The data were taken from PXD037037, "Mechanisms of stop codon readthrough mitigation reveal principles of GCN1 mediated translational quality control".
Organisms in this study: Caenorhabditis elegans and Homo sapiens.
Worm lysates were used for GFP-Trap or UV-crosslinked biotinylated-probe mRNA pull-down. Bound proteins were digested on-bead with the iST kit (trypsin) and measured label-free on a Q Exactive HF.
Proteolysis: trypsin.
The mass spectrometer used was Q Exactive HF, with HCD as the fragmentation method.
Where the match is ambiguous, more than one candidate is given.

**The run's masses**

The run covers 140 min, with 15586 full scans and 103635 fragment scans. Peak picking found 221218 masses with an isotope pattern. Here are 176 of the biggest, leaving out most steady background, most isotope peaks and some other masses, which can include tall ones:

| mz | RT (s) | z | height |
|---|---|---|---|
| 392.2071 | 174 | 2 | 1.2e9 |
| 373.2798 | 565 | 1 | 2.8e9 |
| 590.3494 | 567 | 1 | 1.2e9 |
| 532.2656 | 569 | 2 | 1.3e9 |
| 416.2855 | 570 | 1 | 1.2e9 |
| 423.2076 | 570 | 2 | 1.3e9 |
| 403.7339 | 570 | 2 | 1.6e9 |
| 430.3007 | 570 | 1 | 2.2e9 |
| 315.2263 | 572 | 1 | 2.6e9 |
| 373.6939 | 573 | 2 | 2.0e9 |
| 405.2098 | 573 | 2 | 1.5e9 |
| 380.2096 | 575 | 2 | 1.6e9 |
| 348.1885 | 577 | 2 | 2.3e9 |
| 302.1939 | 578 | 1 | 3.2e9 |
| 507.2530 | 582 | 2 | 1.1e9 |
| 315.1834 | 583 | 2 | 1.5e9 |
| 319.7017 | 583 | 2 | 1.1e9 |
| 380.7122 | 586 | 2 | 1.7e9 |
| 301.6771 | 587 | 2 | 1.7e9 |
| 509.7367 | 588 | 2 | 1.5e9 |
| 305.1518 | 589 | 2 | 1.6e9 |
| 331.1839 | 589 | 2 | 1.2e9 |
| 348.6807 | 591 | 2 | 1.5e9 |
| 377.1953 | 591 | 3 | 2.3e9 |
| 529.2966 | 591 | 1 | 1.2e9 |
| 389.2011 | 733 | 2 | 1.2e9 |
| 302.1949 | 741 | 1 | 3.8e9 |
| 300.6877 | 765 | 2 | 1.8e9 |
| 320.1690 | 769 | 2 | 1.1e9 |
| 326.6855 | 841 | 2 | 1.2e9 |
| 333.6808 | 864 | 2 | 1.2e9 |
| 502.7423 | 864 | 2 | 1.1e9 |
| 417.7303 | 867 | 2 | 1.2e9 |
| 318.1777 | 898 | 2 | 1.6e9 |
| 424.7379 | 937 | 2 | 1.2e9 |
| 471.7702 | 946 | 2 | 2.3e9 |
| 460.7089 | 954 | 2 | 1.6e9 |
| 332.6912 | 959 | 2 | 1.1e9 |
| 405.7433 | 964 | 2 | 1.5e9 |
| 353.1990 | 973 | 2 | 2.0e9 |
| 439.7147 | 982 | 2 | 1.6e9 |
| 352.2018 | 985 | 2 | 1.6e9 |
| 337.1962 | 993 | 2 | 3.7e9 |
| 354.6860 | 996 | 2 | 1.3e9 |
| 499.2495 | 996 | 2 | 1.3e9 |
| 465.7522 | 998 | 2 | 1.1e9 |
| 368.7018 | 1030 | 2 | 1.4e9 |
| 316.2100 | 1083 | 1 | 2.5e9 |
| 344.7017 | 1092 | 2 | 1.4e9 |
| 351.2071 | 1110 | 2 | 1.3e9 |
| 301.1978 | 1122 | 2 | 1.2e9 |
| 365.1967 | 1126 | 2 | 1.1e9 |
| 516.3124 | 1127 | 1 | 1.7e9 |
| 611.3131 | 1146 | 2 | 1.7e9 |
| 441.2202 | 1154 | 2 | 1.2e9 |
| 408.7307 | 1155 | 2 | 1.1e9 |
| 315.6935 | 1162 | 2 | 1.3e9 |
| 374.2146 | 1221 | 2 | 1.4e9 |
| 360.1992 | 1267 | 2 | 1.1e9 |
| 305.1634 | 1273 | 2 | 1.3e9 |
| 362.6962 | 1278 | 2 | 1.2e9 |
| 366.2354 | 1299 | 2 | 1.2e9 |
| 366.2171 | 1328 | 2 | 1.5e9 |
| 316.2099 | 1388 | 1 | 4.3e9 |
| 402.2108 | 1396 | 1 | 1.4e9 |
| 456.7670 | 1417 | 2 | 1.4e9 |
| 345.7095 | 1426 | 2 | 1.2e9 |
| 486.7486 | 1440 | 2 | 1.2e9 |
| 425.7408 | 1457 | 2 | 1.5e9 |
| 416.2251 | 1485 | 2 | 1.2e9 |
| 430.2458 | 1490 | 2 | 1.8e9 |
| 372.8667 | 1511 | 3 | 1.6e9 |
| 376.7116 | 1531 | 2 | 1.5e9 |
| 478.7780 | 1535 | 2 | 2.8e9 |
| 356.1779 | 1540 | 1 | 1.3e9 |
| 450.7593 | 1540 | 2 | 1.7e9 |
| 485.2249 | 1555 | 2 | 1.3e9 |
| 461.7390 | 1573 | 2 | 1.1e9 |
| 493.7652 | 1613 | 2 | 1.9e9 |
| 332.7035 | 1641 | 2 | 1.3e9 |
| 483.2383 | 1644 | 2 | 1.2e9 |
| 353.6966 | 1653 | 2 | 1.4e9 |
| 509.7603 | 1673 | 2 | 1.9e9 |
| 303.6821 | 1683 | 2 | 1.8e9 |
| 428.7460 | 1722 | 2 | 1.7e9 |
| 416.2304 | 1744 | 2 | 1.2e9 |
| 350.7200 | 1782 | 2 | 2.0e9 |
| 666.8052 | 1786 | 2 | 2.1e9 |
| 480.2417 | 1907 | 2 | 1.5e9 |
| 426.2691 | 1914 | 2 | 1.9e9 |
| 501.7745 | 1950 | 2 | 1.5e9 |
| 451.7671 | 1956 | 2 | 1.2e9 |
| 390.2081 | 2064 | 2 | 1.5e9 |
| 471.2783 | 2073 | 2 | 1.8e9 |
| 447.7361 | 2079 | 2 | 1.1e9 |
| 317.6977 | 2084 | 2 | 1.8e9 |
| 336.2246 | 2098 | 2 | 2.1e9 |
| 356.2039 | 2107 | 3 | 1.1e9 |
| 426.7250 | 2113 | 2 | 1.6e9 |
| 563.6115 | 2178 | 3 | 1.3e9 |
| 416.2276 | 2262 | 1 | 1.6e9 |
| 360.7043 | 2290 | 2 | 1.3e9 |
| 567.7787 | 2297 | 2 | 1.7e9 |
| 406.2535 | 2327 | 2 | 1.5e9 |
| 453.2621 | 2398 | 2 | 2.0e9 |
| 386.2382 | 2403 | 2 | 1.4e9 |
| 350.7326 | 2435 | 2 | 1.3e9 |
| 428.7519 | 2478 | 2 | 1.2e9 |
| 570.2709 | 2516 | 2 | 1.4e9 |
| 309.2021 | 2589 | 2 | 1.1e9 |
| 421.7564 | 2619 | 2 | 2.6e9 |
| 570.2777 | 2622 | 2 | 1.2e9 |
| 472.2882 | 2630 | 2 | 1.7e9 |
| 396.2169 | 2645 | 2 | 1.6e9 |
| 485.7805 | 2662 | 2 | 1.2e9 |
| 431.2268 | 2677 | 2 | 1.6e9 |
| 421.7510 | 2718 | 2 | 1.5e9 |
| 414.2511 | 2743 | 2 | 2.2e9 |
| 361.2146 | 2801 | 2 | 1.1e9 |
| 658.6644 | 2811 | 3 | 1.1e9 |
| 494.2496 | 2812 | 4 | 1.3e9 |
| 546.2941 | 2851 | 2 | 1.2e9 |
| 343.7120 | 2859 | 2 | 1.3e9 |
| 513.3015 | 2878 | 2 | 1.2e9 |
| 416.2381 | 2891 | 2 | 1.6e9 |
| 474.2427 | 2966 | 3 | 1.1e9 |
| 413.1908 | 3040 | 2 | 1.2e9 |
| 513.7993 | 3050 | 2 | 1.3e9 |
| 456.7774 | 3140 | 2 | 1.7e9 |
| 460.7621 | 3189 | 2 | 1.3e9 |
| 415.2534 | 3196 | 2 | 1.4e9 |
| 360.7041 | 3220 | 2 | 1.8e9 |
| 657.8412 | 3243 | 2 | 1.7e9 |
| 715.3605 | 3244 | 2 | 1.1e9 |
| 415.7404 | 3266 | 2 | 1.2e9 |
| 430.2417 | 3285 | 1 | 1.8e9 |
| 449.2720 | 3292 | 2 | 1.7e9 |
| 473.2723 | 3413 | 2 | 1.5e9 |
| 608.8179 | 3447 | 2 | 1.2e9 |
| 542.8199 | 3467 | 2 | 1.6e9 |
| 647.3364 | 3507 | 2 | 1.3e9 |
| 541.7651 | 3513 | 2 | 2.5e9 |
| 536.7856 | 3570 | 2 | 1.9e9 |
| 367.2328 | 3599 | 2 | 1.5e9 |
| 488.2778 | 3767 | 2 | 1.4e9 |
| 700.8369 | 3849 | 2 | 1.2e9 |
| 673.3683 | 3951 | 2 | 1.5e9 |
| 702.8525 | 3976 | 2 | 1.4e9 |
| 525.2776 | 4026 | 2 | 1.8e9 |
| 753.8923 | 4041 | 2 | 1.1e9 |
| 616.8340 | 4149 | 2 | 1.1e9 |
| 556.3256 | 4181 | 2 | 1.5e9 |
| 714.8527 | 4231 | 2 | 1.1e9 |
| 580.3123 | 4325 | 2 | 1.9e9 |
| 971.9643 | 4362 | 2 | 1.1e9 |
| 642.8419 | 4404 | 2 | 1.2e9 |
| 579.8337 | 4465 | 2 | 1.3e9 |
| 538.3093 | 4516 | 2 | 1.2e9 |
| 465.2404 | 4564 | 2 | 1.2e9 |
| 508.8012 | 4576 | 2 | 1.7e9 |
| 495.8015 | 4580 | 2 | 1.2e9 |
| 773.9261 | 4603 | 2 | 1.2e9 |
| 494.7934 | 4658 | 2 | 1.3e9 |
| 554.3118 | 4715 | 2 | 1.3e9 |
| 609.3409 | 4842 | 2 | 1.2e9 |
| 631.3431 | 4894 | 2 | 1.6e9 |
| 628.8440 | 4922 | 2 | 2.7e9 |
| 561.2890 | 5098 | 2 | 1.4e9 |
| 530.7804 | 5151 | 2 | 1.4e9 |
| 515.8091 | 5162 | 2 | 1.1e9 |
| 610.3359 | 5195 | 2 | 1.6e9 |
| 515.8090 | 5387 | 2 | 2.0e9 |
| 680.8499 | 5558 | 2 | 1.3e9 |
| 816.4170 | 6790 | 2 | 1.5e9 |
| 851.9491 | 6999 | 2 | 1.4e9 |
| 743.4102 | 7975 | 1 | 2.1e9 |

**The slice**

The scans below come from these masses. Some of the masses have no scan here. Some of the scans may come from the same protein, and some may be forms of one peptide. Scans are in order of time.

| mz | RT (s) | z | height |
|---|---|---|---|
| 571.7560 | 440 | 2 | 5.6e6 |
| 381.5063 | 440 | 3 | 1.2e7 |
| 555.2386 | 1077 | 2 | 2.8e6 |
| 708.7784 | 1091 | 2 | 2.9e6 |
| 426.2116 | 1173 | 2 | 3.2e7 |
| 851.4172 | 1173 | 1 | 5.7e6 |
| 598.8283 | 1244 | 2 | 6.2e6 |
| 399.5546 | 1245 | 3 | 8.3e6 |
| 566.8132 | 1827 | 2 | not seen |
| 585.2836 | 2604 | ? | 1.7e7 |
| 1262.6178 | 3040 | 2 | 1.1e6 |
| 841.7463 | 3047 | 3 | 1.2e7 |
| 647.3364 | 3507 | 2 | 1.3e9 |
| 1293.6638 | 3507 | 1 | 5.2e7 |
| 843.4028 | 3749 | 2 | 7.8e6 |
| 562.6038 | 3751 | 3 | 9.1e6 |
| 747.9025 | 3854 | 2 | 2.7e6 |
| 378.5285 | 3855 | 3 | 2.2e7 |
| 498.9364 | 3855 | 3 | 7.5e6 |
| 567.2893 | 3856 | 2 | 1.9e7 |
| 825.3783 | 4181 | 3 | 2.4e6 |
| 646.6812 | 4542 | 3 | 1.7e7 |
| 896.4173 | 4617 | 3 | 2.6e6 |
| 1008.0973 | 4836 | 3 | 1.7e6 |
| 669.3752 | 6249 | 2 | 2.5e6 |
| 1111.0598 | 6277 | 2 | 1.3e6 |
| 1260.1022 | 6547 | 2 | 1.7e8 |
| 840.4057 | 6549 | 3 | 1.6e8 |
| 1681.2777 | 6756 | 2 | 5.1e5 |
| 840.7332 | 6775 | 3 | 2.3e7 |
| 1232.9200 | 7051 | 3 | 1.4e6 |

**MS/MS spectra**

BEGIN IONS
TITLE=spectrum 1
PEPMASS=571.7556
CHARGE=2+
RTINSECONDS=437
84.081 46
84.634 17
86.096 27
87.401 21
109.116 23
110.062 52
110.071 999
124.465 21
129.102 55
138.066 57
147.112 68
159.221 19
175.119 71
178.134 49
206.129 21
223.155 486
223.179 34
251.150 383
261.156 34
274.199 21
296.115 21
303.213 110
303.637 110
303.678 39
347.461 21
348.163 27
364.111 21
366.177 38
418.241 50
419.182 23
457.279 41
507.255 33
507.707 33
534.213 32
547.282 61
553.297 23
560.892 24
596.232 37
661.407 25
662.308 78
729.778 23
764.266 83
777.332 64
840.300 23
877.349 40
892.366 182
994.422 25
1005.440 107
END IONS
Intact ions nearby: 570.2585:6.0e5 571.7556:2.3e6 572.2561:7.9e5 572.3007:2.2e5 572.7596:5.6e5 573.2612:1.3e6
Fragment ions: 84.081 [imm K-NH3]; 86.096 [imm L/I]; 110.071 [imm H]; 129.102 [y1-H2O]; 147.112 [y1]; 223.155 [a2]; 251.150 [b2]; 303.213 [y2]; 348.163 [b3-H2O]; 366.177 [b3]; 418.241 [y3]; 547.282 [y4]; 596.232 [b5]; 662.308 [y5]; 777.332 [y6]; 840.300 [b7]; 892.366 [y7]; 1005.440 [y8]
Rank 1: HLDDDEDRK (near certain)

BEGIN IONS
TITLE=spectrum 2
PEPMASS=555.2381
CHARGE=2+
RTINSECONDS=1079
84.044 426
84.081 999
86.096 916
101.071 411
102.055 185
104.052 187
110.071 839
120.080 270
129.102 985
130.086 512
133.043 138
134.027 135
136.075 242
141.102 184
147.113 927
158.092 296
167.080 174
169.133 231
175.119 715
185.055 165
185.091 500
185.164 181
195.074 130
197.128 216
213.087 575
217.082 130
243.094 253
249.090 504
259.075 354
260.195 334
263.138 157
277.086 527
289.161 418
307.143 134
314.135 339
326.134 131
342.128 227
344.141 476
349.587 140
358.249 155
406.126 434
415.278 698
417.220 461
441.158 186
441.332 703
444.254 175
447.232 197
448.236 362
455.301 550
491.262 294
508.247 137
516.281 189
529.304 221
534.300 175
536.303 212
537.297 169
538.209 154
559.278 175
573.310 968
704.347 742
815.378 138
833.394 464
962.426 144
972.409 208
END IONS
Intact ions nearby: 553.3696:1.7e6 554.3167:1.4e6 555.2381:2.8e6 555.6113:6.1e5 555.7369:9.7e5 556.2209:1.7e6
Fragment ions: 84.044 [imm E-H2O]; 101.071 [imm Q]; 102.055 [imm E]; 104.052 [imm M]; 158.092 [y1-NH3]; 175.119 [y1]; 213.087 [b2-CH4SO]; 249.090 [a2]; 259.075 [b2-H2O]; 277.086 [b2]; 289.161 [y3]; 342.128 [b3-CH4SO]; 406.126 [b3]; 417.220 [y4]; 516.281 [y5]; 573.310 [y6]; 704.347 [y7]; 815.378 [y8-H2O]; 833.394 [y8]; 962.426 [y9]
Rank 1: M(+15.99)EEMGVQGGR (near certain)

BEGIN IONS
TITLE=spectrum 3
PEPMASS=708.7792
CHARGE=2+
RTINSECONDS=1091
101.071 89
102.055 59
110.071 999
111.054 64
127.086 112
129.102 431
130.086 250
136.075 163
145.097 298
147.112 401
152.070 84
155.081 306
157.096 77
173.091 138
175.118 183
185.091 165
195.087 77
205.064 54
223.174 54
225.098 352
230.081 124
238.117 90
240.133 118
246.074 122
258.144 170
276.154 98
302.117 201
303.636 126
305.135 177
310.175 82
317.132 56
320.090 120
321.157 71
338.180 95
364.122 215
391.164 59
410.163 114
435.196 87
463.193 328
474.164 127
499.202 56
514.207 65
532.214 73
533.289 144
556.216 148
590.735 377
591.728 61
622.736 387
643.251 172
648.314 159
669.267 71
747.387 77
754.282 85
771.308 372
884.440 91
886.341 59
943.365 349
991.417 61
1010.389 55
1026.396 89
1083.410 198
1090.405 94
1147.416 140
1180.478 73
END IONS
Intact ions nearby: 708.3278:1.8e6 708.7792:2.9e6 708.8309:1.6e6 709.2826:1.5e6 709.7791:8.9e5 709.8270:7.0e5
Fragment ions: -
Rank 1: unidentified

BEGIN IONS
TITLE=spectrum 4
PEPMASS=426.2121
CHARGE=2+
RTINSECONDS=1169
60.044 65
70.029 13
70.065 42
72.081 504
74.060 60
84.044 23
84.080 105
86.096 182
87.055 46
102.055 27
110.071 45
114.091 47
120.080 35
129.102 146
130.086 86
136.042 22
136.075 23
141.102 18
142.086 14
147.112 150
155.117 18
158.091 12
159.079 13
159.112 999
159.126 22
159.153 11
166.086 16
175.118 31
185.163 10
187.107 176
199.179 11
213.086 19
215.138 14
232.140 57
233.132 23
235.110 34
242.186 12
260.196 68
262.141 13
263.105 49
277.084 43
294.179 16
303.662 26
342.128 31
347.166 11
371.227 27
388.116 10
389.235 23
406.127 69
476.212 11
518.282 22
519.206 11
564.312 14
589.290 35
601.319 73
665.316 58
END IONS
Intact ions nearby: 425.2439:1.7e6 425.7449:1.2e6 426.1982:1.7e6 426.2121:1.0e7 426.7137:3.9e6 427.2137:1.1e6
Fragment ions: 60.044 [a1]; 72.081 [imm V]; 84.044 [imm E-H2O]; 84.080 [imm K-NH3]; 86.096 [imm L/I]; 102.055 [imm E]; 129.102 [y1-H2O]; 130.086 [y1-NH3]; 147.112 [y1]; 159.112 [a2]; 187.107 [b2]; 242.186 [y2-H2O]; 260.196 [y2]; 277.084 [internal M(+15.99)E]; 371.227 [y3-H2O]; 388.116 [internal M(+15.99)EE-H2O]; 389.235 [y3]; 406.127 [internal M(+15.99)EE]; 518.282 [y4]; 601.319 [y5-CH4SO]; 665.316 [y5]
Rank 1: SVM(+15.99)EELK (near certain)

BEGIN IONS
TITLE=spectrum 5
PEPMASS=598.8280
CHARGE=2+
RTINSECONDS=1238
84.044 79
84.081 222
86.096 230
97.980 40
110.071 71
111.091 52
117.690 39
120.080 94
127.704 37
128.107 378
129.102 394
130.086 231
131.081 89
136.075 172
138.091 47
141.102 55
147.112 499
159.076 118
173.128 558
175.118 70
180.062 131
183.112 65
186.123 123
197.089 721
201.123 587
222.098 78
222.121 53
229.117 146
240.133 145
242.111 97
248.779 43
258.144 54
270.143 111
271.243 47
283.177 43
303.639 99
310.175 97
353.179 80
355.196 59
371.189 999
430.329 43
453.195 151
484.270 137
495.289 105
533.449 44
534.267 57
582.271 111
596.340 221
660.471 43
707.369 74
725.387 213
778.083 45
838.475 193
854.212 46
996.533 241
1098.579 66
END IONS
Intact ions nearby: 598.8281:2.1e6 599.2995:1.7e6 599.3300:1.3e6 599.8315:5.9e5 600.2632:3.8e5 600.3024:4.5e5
Fragment ions: 84.044 [imm E-H2O]; 84.081 [imm K-NH3]; 86.096 [imm L/I]; 129.102 [y1-H2O]; 130.086 [y1-NH3]; 131.081 [internal TG-CO]; 136.075 [imm Y]; 147.112 [y1]; 159.076 [internal TG]; 173.128 [a2]; 183.112 [b2-H2O]; 201.123 [b2]; 240.133 [b3-H2O]; 258.144 [b3]; 310.175 [y2]; 495.289 [y3]; 596.340 [y4]; 707.369 [y5-H2O]; 725.387 [y5]; 996.533 [y8]
Rank 1: VTGTLETK(+57.02)YK (very likely)

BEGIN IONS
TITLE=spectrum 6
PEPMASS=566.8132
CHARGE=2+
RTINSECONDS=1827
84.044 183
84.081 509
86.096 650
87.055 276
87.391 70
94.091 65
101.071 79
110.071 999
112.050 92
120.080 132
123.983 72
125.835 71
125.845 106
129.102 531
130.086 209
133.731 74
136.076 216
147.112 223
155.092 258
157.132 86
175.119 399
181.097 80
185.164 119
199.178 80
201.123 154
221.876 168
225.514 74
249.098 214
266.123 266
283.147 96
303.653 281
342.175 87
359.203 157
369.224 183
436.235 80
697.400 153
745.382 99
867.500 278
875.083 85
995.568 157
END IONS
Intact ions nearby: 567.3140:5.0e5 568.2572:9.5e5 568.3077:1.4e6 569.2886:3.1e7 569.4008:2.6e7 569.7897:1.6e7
Fragment ions: 84.044 [imm Q-NH3]; 86.096 [imm L/I]; 101.071 [imm Q]; 110.071 [imm H]; 175.119 [y1]; 249.098 [b2-NH3]; 266.123 [b2]; 369.224 [y3]; 436.235 [b4]; 697.400 [y7]; 867.500 [y9]; 995.568 [y10]
Rank 1: HQGLGGTLPPR (near certain)

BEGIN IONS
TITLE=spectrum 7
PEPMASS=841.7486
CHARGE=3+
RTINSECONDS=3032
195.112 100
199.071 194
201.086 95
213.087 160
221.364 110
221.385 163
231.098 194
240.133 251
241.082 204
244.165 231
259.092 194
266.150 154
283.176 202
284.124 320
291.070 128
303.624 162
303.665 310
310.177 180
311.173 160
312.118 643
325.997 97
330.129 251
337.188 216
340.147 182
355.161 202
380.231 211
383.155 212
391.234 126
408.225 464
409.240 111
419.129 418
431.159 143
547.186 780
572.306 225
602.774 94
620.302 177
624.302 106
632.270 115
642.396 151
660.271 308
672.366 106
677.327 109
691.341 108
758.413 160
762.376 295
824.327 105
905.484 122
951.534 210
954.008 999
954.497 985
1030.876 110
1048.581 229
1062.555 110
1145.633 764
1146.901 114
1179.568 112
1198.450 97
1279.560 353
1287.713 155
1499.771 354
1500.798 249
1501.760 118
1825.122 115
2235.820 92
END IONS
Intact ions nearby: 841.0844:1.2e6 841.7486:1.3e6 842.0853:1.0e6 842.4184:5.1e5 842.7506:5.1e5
Fragment ions: 231.098 [a2]; 240.133 [internal PAA]; 241.082 [b2-H2O]; 259.092 [b2]; 266.150 [internal PPA]; 284.124 [internal APD]; 311.173 [internal PAAA]; 312.118 [b3-H2O]; 330.129 [b3]; 337.188 [internal PPAA]; 355.161 [internal AAPD]; 383.155 [b4-H2O]; 408.225 [internal PPAAA]; 642.396 [y5]; 905.484 [y18^2]; 951.534 [y8]; 954.008 [y19^2]; 1048.581 [y9]; 1145.633 [y10]; 1287.713 [y12]; 1499.771 [y14]
Rank 1: EEAASEPPAAAPDAAPPPPDRPIEK (very likely)

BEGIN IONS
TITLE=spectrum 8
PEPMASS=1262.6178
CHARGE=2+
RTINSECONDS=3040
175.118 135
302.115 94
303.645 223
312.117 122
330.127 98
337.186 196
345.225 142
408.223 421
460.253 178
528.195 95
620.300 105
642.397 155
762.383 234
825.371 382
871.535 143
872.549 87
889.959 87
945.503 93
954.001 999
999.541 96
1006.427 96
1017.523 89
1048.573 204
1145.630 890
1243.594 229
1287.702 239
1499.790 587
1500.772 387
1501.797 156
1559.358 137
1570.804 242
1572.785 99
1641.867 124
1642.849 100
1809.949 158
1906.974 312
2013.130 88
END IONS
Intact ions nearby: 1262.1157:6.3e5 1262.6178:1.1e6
Fragment ions: 312.117 [b3-H2O]; 330.127 [b3]; 337.186 [internal PPAA]; 408.223 [internal PPAAA]; 642.397 [y5]; 945.503 [y19-NH3^2]; 954.001 [y19^2]; 1048.573 [y9]; 1145.630 [y10]; 1287.702 [y12]; 1499.790 [y14]; 1570.804 [y15]; 1641.867 [y16]; 1809.949 [y18]; 1906.974 [y19]
Rank 1: EEAASEPPAAAPDAAPPPPDRPIEK picked at isotope +1 (very likely)

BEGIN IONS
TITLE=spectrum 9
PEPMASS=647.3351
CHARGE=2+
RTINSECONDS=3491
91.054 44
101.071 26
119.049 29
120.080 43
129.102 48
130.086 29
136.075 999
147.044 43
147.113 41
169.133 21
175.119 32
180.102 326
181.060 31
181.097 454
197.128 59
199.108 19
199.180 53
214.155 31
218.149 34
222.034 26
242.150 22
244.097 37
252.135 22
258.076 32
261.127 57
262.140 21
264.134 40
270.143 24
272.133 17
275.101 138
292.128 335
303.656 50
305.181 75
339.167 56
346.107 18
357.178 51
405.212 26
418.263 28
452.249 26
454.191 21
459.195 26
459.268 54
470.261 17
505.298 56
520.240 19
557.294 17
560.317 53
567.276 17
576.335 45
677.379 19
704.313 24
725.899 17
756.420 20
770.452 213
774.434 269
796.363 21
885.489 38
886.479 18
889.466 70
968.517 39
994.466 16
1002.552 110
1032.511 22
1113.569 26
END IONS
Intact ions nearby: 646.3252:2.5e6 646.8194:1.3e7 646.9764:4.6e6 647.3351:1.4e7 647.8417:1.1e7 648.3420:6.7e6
Fragment ions: 101.071 [imm Q]; 129.102 [y1-H2O]; 130.086 [y1-NH3]; 136.075 [imm Y]; 147.113 [y1]; 181.097 [internal PT-H2O]; 199.108 [internal PT]; 214.155 [internal QL-CO]; 218.149 [y2]; 242.150 [internal QL]; 252.135 [internal PTA-H2O]; 264.134 [a2]; 270.143 [internal PTA]; 275.101 [b2-NH3]; 292.128 [b2]; 305.181 [y3]; 357.178 [internal QLD]; 405.212 [b3]; 418.263 [y4]; 470.261 [internal PTASI]; 505.298 [y5]; 520.240 [b4]; 557.294 [y11-NH3^2]; 576.335 [y6]; 677.379 [y7]; 756.420 [y8-H2O]; 774.434 [y8]; 889.466 [y9]; 1002.552 [y10]; 1113.569 [y11-NH3]
Rank 1: YQLDPTASISAK (near certain)

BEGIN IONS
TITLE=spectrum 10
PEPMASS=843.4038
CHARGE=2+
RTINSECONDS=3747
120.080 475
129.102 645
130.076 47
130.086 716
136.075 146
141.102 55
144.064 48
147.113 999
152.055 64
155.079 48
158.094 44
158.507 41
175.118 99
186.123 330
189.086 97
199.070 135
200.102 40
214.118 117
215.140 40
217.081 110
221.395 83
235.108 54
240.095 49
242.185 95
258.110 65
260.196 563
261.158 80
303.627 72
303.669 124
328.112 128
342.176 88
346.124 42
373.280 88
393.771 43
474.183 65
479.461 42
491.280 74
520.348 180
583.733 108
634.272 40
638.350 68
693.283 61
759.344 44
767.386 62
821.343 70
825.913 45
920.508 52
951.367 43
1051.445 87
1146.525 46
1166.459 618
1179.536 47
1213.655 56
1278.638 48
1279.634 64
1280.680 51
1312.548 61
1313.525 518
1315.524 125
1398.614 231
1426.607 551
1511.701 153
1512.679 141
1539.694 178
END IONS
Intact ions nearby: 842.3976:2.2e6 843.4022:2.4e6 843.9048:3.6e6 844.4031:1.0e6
Fragment ions: 120.080 [imm F]; 129.102 [y1-H2O]; 130.086 [y1-NH3]; 136.075 [imm Y]; 147.113 [y1]; 189.086 [a2]; 199.070 [b2-H2O]; 217.081 [b2]; 240.095 [internal EQ-H2O]; 242.185 [y2-H2O]; 258.110 [internal EQ]; 260.196 [y2]; 261.158 [internal FL]; 328.112 [b3-H2O]; 346.124 [b3]; 373.280 [y3]; 474.183 [b4]; 520.348 [y4]; 583.733 [b9^2]; 1166.459 [b9]; 1313.525 [b10]; 1398.614 [a11]; 1426.607 [b11]; 1511.701 [a12]; 1539.694 [b12]
Rank 1: DTEQYEREDFLIK (near certain)

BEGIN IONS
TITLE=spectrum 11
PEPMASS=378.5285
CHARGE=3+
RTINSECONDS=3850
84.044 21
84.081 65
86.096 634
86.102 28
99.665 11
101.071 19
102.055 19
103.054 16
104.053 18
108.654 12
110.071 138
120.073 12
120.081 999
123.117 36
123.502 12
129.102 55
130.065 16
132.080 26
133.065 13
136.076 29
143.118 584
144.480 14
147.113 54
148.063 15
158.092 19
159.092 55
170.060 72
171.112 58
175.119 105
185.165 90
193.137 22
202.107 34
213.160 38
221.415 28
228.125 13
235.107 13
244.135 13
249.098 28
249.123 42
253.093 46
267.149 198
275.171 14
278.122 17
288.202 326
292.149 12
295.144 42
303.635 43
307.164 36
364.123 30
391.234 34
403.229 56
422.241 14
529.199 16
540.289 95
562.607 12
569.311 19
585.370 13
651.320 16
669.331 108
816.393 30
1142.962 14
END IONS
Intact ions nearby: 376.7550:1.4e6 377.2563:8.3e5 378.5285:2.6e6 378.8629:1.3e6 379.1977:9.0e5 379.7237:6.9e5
Fragment ions: 84.044 [imm E-H2O]; 86.096 [imm L/I]; 102.055 [imm E]; 110.071 [imm H]; 120.081 [imm F]; 143.118 [a2]; 158.092 [y1-NH3]; 171.112 [b2]; 175.119 [y1]; 253.093 [internal HD]; 267.149 [internal FF-CO]; 288.202 [y2]; 295.144 [internal FF]; 403.229 [y3]; 529.199 [internal FEHD]; 540.289 [y4]; 651.320 [y5-H2O]; 669.331 [y5]; 816.393 [y6]
Rank 1: GLFFEHDLR (near certain)

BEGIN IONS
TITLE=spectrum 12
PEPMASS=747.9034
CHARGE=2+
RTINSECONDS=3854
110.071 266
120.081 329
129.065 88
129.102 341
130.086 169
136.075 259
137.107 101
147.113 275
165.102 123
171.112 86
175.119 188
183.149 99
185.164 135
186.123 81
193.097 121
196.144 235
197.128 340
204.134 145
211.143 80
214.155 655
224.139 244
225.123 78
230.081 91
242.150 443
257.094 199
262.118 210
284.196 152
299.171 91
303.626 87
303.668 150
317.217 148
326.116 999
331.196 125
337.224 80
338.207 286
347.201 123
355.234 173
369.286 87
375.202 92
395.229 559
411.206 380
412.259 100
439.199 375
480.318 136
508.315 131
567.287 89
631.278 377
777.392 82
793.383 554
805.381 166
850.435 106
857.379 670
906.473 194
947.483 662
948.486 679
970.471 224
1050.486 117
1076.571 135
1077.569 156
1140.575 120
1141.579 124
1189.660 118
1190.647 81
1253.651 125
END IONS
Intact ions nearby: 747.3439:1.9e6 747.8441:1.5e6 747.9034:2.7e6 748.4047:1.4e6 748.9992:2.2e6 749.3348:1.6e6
Fragment ions: 110.071 [imm H]; 129.102 [y1-H2O]; 130.086 [y1-NH3]; 147.113 [y1]; 214.155 [a2]; 224.139 [b2-H2O]; 225.123 [b2-NH3]; 242.150 [b2]; 284.196 [internal LLG]; 337.224 [b3-H2O]; 338.207 [b3-NH3]; 355.234 [b3]; 395.229 [b4-NH3]; 412.259 [b4]; 508.315 [b5-NH3]; 567.287 [y5-CH4SO]; 631.278 [y5]; 793.383 [y7-CH4SO]; 857.379 [y7]; 906.473 [y8-CH4SO]; 970.471 [y8]; 1076.571 [y10-CH4SO]; 1077.569 [y10-CH4SO 13C]; 1140.575 [y10]; 1141.579 [y10 13C]; 1189.660 [y11-CH4SO]; 1253.651 [y11]
Rank 1: QLLGLLPEHM(+15.99)AEK (near certain)

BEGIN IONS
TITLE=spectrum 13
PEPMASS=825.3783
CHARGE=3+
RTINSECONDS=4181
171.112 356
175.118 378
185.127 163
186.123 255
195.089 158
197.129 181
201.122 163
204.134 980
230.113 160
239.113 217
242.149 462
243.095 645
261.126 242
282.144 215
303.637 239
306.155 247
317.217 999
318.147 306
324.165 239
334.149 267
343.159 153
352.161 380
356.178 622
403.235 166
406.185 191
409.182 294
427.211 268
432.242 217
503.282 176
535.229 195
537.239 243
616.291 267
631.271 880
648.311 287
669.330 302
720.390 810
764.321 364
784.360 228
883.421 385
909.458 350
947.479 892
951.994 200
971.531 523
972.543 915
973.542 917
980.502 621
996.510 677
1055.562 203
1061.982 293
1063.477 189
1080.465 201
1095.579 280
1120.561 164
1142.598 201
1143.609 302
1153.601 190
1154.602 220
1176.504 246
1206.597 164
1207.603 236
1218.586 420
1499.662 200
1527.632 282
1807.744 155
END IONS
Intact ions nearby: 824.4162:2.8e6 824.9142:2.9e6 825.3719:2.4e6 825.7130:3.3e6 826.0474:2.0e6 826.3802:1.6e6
Fragment ions: -
Rank 1: unidentified

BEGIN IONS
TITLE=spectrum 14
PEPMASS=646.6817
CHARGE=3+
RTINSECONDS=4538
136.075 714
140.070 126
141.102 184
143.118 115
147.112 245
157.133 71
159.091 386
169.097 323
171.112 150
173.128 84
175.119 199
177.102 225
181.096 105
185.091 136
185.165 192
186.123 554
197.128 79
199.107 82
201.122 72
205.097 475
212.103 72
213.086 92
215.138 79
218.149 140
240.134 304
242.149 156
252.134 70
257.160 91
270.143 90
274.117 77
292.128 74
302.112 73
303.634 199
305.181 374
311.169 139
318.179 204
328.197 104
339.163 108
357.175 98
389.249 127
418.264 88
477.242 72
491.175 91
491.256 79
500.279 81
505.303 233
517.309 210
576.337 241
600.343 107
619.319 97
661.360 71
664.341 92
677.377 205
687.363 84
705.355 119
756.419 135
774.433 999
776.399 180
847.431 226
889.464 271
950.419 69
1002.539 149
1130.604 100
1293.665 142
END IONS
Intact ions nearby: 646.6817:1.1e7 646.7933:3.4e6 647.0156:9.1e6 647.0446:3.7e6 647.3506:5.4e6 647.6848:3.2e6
Compared with scan 9, the neutral mass is about 644.37 Da heavier. Recurring here: that scan's y3, y4, y5, y6, y7, y8, y9 and y10.
Fragment ions: 136.075 [imm Y]; 143.118 [internal GI-CO]; 147.112 [y1]; 171.112 [internal GI]; 177.102 [a2]; 181.096 [internal PT-H2O]; 185.091 [internal DP-CO]; 199.107 [internal PT]; 201.122 [y2-NH3]; 205.097 [b2]; 213.086 [internal DP]; 218.149 [y2]; 242.149 [internal QL]; 252.134 [internal PTA-H2O]; 257.160 [internal AK(+57.02)]; 270.143 [internal PTA]; 292.128 [internal YQ]; 305.181 [y3]; 318.179 [b3]; 328.197 [internal AAK(+57.02)]; 357.175 [internal QLD]; 418.264 [y4]; 477.242 [internal K(+57.02)YQ]; 491.256 [internal AAK(+57.02)Y]; 505.303 [y5]; 576.337 [y6]; 677.377 [y7]; 756.419 [y8-H2O]; 774.433 [y8]; 889.464 [y9]; 1002.539 [y10]; 1130.604 [y11]; 1293.665 [y12]
Rank 1: FGIAAK(+57.02)YQLDPTASISAK (likely)

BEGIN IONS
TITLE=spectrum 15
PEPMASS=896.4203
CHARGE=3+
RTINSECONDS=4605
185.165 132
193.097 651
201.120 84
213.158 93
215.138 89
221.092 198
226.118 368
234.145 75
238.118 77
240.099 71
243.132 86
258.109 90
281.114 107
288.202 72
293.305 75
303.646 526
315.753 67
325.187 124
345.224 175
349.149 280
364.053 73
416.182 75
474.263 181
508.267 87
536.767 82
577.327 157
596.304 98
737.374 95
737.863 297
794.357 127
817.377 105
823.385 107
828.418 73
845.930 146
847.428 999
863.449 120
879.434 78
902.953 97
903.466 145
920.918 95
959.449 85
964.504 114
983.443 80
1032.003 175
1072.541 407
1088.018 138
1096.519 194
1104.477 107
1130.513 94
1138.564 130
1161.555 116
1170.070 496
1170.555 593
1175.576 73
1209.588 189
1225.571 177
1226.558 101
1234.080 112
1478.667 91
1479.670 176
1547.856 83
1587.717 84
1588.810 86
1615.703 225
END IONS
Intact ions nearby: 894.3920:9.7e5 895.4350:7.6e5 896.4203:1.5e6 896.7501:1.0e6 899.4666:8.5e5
Fragment ions: 193.097 [a2]; 221.092 [b2]; 226.118 [internal PQ]; 288.202 [y2]; 325.187 [internal NPL]; 345.224 [y3]; 349.149 [b3]; 474.263 [y4]; 536.767 [y9^2]; 596.304 [y10-H2O^2]; 845.930 [y14^2]; 847.428 [y7]; 902.953 [y15^2]; 920.918 [b15^2]; 1032.003 [y17^2]; 1072.541 [y9]; 1088.018 [y18-NH3^2]; 1096.519 [y18^2]; 1161.555 [y19-NH3^2]; 1170.070 [y19^2]; 1209.588 [y10]; 1225.571 [y20-NH3^2]; 1234.080 [y20^2]; 1478.667 [b12]; 1587.717 [a13]; 1615.703 [b13]
Rank 1: GYQFEEENPLRDHPQPFEEGLR (near certain)

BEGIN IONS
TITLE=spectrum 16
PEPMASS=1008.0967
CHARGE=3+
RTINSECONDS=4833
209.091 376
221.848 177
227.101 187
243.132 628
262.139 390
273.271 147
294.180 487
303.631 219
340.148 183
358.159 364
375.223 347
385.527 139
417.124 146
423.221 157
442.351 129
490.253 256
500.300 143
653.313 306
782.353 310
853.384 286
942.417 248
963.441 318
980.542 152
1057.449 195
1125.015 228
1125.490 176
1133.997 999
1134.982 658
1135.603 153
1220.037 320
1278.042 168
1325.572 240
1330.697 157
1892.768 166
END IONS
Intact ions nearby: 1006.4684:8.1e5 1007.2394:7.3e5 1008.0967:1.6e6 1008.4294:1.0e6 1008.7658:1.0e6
Fragment ions: 209.091 [b2-H2O]; 227.101 [b2]; 243.132 [internal LE]; 262.139 [y2]; 340.148 [internal LED-H2O]; 358.159 [internal LED]; 375.223 [y3]; 417.124 [internal EDGD]; 490.253 [y4]; 653.313 [y5]; 782.353 [y6]; 853.384 [y7]; 963.441 [y16^2]; 1125.490 [y19-NH3^2]; 1133.997 [y19^2]; 1220.037 [y21^2]; 1325.572 [y11]
Rank 1: EPLEDGDPEDDRTLDDDELAEYDLDK (very likely)

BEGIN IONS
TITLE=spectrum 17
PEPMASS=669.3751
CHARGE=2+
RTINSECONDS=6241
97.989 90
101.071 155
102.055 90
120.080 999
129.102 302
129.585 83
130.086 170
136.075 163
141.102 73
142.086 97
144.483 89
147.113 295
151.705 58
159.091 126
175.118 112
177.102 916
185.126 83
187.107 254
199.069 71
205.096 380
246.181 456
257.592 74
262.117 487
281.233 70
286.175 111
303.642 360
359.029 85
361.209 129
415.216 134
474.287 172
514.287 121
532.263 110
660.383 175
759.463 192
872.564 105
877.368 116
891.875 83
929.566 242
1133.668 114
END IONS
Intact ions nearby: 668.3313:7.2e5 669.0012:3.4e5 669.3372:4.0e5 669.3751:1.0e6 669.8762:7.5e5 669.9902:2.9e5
Fragment ions: 120.080 [imm F]; 129.102 [y1-H2O]; 130.086 [y1-NH3]; 147.113 [y1]; 177.102 [a2]; 205.096 [b2]; 246.181 [y2]; 262.117 [b3]; 286.175 [internal VK(+58.01)]; 361.209 [y3]; 415.216 [internal K(+58.01)LD]; 474.287 [y4]; 514.287 [internal VK(+58.01)LD]; 660.383 [y5]; 759.463 [y6]; 929.566 [y8]; 1133.668 [y10]
Rank 1: GFGFGLVK(+58.01)LDVK (likely)

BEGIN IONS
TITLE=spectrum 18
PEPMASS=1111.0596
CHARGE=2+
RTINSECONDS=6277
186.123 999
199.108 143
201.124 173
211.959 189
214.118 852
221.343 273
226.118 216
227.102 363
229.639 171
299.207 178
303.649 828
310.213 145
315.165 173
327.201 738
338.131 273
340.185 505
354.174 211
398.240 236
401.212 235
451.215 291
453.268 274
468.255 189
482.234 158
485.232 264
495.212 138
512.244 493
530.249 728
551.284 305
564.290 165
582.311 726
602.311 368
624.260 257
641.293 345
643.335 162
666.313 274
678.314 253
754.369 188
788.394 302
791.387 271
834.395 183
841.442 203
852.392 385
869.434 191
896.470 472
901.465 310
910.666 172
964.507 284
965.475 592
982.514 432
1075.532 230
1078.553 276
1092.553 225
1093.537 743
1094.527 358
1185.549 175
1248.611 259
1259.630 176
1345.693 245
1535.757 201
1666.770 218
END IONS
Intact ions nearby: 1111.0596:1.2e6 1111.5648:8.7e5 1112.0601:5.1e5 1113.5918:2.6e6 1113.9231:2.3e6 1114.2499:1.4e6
Fragment ions: 186.123 [a2]; 214.118 [b2]; 299.207 [a3]; 315.165 [internal NTV]; 327.201 [b3]; 398.240 [b4]; 551.284 [y5]; 602.311 [y6-CH4SO]; 643.335 [b7]; 666.313 [y6]; 754.369 [y13^2]; 788.394 [y7-CH4SO]; 852.392 [y7]; 965.475 [y8]; 1078.553 [y9]
Rank 1: NVLASASADNTVILWDM(+15.99)SLGK (near certain)

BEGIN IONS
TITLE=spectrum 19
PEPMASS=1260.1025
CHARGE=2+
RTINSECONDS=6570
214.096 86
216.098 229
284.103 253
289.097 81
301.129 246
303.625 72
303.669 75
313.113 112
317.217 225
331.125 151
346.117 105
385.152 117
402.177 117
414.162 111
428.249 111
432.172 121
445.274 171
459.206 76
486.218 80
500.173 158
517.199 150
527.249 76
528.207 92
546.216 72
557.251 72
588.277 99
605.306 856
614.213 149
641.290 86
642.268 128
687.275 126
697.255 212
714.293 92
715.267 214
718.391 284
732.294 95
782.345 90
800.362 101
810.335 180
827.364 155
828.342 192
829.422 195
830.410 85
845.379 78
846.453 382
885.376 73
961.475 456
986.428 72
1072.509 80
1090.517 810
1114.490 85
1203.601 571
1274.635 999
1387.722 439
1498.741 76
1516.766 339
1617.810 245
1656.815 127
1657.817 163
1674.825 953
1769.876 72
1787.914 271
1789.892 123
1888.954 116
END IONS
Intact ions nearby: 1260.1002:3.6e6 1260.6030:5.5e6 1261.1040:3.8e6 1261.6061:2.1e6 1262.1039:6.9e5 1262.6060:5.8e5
Fragment ions: 216.098 [internal NT]; 284.103 [b2-NH3]; 289.097 [internal C(+57.02)Q]; 301.129 [b2]; 313.113 [internal NTD-H2O]; 317.217 [y3]; 331.125 [internal NTD]; 346.117 [internal C(+57.02)QG]; 385.152 [b3-NH3]; 402.177 [b3]; 428.249 [y4-NH3]; 432.172 [internal TDNT]; 445.274 [y4]; 486.218 [internal IEDQ]; 500.173 [b4-NH3]; 517.199 [b4]; 588.277 [y5-NH3]; 605.306 [y5]; 614.213 [b5-NH3]; 715.267 [b6-NH3]; 718.391 [y6]; 732.294 [b6]; 827.364 [b7-H2O]; 828.342 [b7-NH3]; 829.422 [y7-NH3]; 845.379 [b7]; 846.453 [y7]; 885.376 [b8-NH3]; 961.475 [y8]; 986.428 [b9-NH3]; 1072.509 [y9-H2O]; 1090.517 [y9]; 1114.490 [b10-H2O]; 1203.601 [y10]; 1274.635 [y11]; 1387.722 [y12]; 1498.741 [y13-H2O]; 1516.766 [y13]; 1617.810 [y14]; 1656.815 [y15-H2O]; 1657.817 [y15-NH3]; 1674.825 [y15]; 1787.914 [y16]; 1888.954 [y17]
Rank 1: WNTDNTLGTEIAIEDQIC(+57.02)QGLK (near certain)

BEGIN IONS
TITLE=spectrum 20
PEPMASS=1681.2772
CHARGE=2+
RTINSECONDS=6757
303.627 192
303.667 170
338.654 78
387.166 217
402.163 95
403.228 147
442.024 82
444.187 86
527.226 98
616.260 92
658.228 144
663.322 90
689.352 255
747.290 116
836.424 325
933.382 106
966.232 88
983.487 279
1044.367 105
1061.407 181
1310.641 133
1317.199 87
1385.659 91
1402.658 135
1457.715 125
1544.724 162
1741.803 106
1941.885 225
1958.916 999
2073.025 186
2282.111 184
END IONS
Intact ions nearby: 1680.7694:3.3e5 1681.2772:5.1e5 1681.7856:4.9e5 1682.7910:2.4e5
Fragment ions: 387.166 [b3-NH3]; 402.163 [internal QGTD]; 403.228 [y4]; 444.187 [b4-NH3]; 689.352 [y7]; 747.290 [b7-NH3]; 836.424 [y8]; 983.487 [y9]; 1061.407 [b10-H2O]; 1310.641 [y13]; 1402.658 [b13]; 1457.715 [y14]; 1544.724 [y15]; 1941.885 [y19-NH3]; 1958.916 [y19]; 2282.111 [y22]
Rank 1: QFQGTDSGEEPLLPTSESFGGNVFFSAQNAAK picked at isotope +1 (very likely)

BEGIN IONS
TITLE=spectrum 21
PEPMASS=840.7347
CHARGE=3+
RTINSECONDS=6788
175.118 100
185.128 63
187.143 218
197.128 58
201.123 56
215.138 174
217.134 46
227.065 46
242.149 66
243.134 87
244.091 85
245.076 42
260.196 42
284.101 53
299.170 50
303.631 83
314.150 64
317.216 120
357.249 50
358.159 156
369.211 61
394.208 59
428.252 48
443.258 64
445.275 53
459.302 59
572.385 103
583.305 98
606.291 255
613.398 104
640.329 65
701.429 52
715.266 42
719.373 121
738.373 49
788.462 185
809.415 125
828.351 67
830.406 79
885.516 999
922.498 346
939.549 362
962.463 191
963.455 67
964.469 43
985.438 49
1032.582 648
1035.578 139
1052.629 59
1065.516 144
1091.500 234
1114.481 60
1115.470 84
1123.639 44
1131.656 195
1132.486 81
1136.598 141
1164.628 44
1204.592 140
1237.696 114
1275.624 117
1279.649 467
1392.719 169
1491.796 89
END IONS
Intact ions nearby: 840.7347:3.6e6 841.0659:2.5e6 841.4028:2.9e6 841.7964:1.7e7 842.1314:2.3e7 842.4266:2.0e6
Against scan 19, the neutral mass is about 0.99 Da heavier. The peaks in common include that scan's y3. Moved by the same mass: that scan's y5 to 606.291, y6 to 719.373, y8 to 962.463, y9 to 1091.500, y10 to 1204.592.
Fragment ions: 260.196 [y2]; 284.101 [b2-NH3]; 317.216 [y3]; 358.159 [internal IED]; 428.252 [y4-H2O]; 606.291 [y5]; 715.266 [b6-NH3]; 719.373 [y6]; 828.351 [b7-NH3]; 830.406 [y7-NH3]; 962.463 [y8]; 985.438 [b9-H2O]; 1091.500 [y9]; 1114.481 [b10-H2O]; 1115.470 [b10-NH3]; 1132.486 [b10]; 1204.592 [y10]; 1275.624 [y11]
Rank 1: WNTDNTLGTEIAIEDQIC(+57.02)Q(+0.98)GLK (very likely)

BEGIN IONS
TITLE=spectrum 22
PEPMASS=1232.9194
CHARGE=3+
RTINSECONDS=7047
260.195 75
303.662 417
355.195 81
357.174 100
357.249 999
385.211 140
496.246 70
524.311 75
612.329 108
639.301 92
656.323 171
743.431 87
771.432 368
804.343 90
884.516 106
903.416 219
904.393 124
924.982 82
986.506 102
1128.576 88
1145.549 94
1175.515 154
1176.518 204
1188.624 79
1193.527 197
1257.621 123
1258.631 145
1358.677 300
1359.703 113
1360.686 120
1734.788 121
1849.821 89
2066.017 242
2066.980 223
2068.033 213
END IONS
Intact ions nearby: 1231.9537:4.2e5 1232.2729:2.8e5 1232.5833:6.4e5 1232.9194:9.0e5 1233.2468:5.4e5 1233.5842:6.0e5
Fragment ions: 260.195 [y2]; 355.195 [b4-H2O]; 357.174 [internal INE]; 357.249 [y3]; 743.431 [y7]; 986.506 [y9]; 1175.515 [b12-H2O]; 1176.518 [b12-NH3]; 1193.527 [b12]; 1358.677 [y13]; 1734.788 [y16]
Rank 1: LGTTAGQM(+15.99)C(+57.02)SGLPGLSSVDIN(+0.98)NFGDSINESEGIPLK picked at isotope +1 (long shot); or LGTTAGQM(+15.99)C(+57.02)SGLPGLSSVDINN(+0.98)FGDSINESEGIPLK picked at isotope +1 (long shot); or LGTTAGQM(+15.99)C(+57.02)SGLPGLSSVDINNFGDSINESEGIPLK picked at isotope +2 (long shot)
The extra dalton could be deamidation or an isotope peak.

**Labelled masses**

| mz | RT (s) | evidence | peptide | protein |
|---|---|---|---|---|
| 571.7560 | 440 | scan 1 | HLDDDEDRK | CASC3 |
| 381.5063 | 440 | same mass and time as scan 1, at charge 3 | HLDDDEDRK | CASC3 |
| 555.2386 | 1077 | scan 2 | M(+15.99)EEMGVQGGR | CASC3 |
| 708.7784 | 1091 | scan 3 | unknown | - |
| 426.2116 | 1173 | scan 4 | SVM(+15.99)EELK | MAGOHB (or a close relative) |
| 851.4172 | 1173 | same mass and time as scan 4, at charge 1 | SVM(+15.99)EELK | MAGOHB (or a close relative) |
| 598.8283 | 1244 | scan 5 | VTGTLETK(+57.02)YK | VDAC2 |
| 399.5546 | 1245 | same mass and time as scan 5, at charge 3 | VTGTLETK(+57.02)YK | VDAC2 |
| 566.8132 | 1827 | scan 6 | HQGLGGTLPPR | CASC3 |
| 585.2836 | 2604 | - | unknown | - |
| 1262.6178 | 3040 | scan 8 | EEAASEPPAAAPDAAPPPPDRPIEK picked at isotope +1 | CASC3 |
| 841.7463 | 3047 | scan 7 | EEAASEPPAAAPDAAPPPPDRPIEK | CASC3 |
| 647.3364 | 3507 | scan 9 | YQLDPTASISAK | VDAC2 |
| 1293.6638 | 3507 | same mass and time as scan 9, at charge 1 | YQLDPTASISAK | VDAC2 |
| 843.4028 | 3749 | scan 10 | DTEQYEREDFLIK | PWP1 |
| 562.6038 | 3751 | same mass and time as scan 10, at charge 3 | DTEQYEREDFLIK | PWP1 |
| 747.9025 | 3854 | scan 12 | QLLGLLPEHM(+15.99)AEK | TMEM201 |
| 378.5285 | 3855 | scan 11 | GLFFEHDLR | CASC3 |
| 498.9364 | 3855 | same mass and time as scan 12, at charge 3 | QLLGLLPEHM(+15.99)AEK | TMEM201 |
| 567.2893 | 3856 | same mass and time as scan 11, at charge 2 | GLFFEHDLR | CASC3 |
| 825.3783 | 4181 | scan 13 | unknown | - |
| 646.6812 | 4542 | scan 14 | FGIAAK(+57.02)YQLDPTASISAK (uncertain) | VDAC2, if the peptide is right |
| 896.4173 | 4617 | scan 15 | GYQFEEENPLRDHPQPFEEGLR | PEX5 |
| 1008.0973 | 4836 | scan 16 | EPLEDGDPEDDRTLDDDELAEYDLDK | PWP1 |
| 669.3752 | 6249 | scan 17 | GFGFGLVK(+58.01)LDVK (uncertain) | VDAC2, if the peptide is right |
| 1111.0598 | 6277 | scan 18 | NVLASASADNTVILWDM(+15.99)SLGK | PWP1 |
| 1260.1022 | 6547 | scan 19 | WNTDNTLGTEIAIEDQIC(+57.02)QGLK | VDAC2 |
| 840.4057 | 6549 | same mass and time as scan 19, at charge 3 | WNTDNTLGTEIAIEDQIC(+57.02)QGLK | VDAC2 |
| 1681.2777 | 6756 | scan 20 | QFQGTDSGEEPLLPTSESFGGNVFFSAQNAAK picked at isotope +1 | MKI67 |
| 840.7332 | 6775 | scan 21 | WNTDNTLGTEIAIEDQIC(+57.02)Q(+0.98)GLK | VDAC2 |
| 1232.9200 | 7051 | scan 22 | LGTTAGQM(+15.99)C(+57.02)SGLPGLSSVDIN(+0.98)NFGDSINESEGIPLK picked at isotope +1 (only a guess) | MKI67, if the peptide is right |

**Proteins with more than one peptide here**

- Scans 1, 2, 6, 7, 8 and 11: 5 peptides of Protein CASC3 (CASC3, O15234, Homo sapiens). These scans cover residues 169-177, 186-194, 284-294, 377-401 and 509-518 of its 703 residues.
- Scans 5, 9, 19 and 21: 3 peptides of Non-selective voltage-gated ion channel VDAC2 (VDAC2, P45880, Homo sapiens). These scans cover residues 65-74, 86-107 and 236-247 of its 294 residues. Scans 14 and 17 may belong here too.
- Scans 10, 16 and 18: 3 peptides of Periodic tryptophan protein 1 homolog (PWP1, Q13610, Homo sapiens). These scans cover residues 74-99, 134-146 and 270-290 of its 501 residues.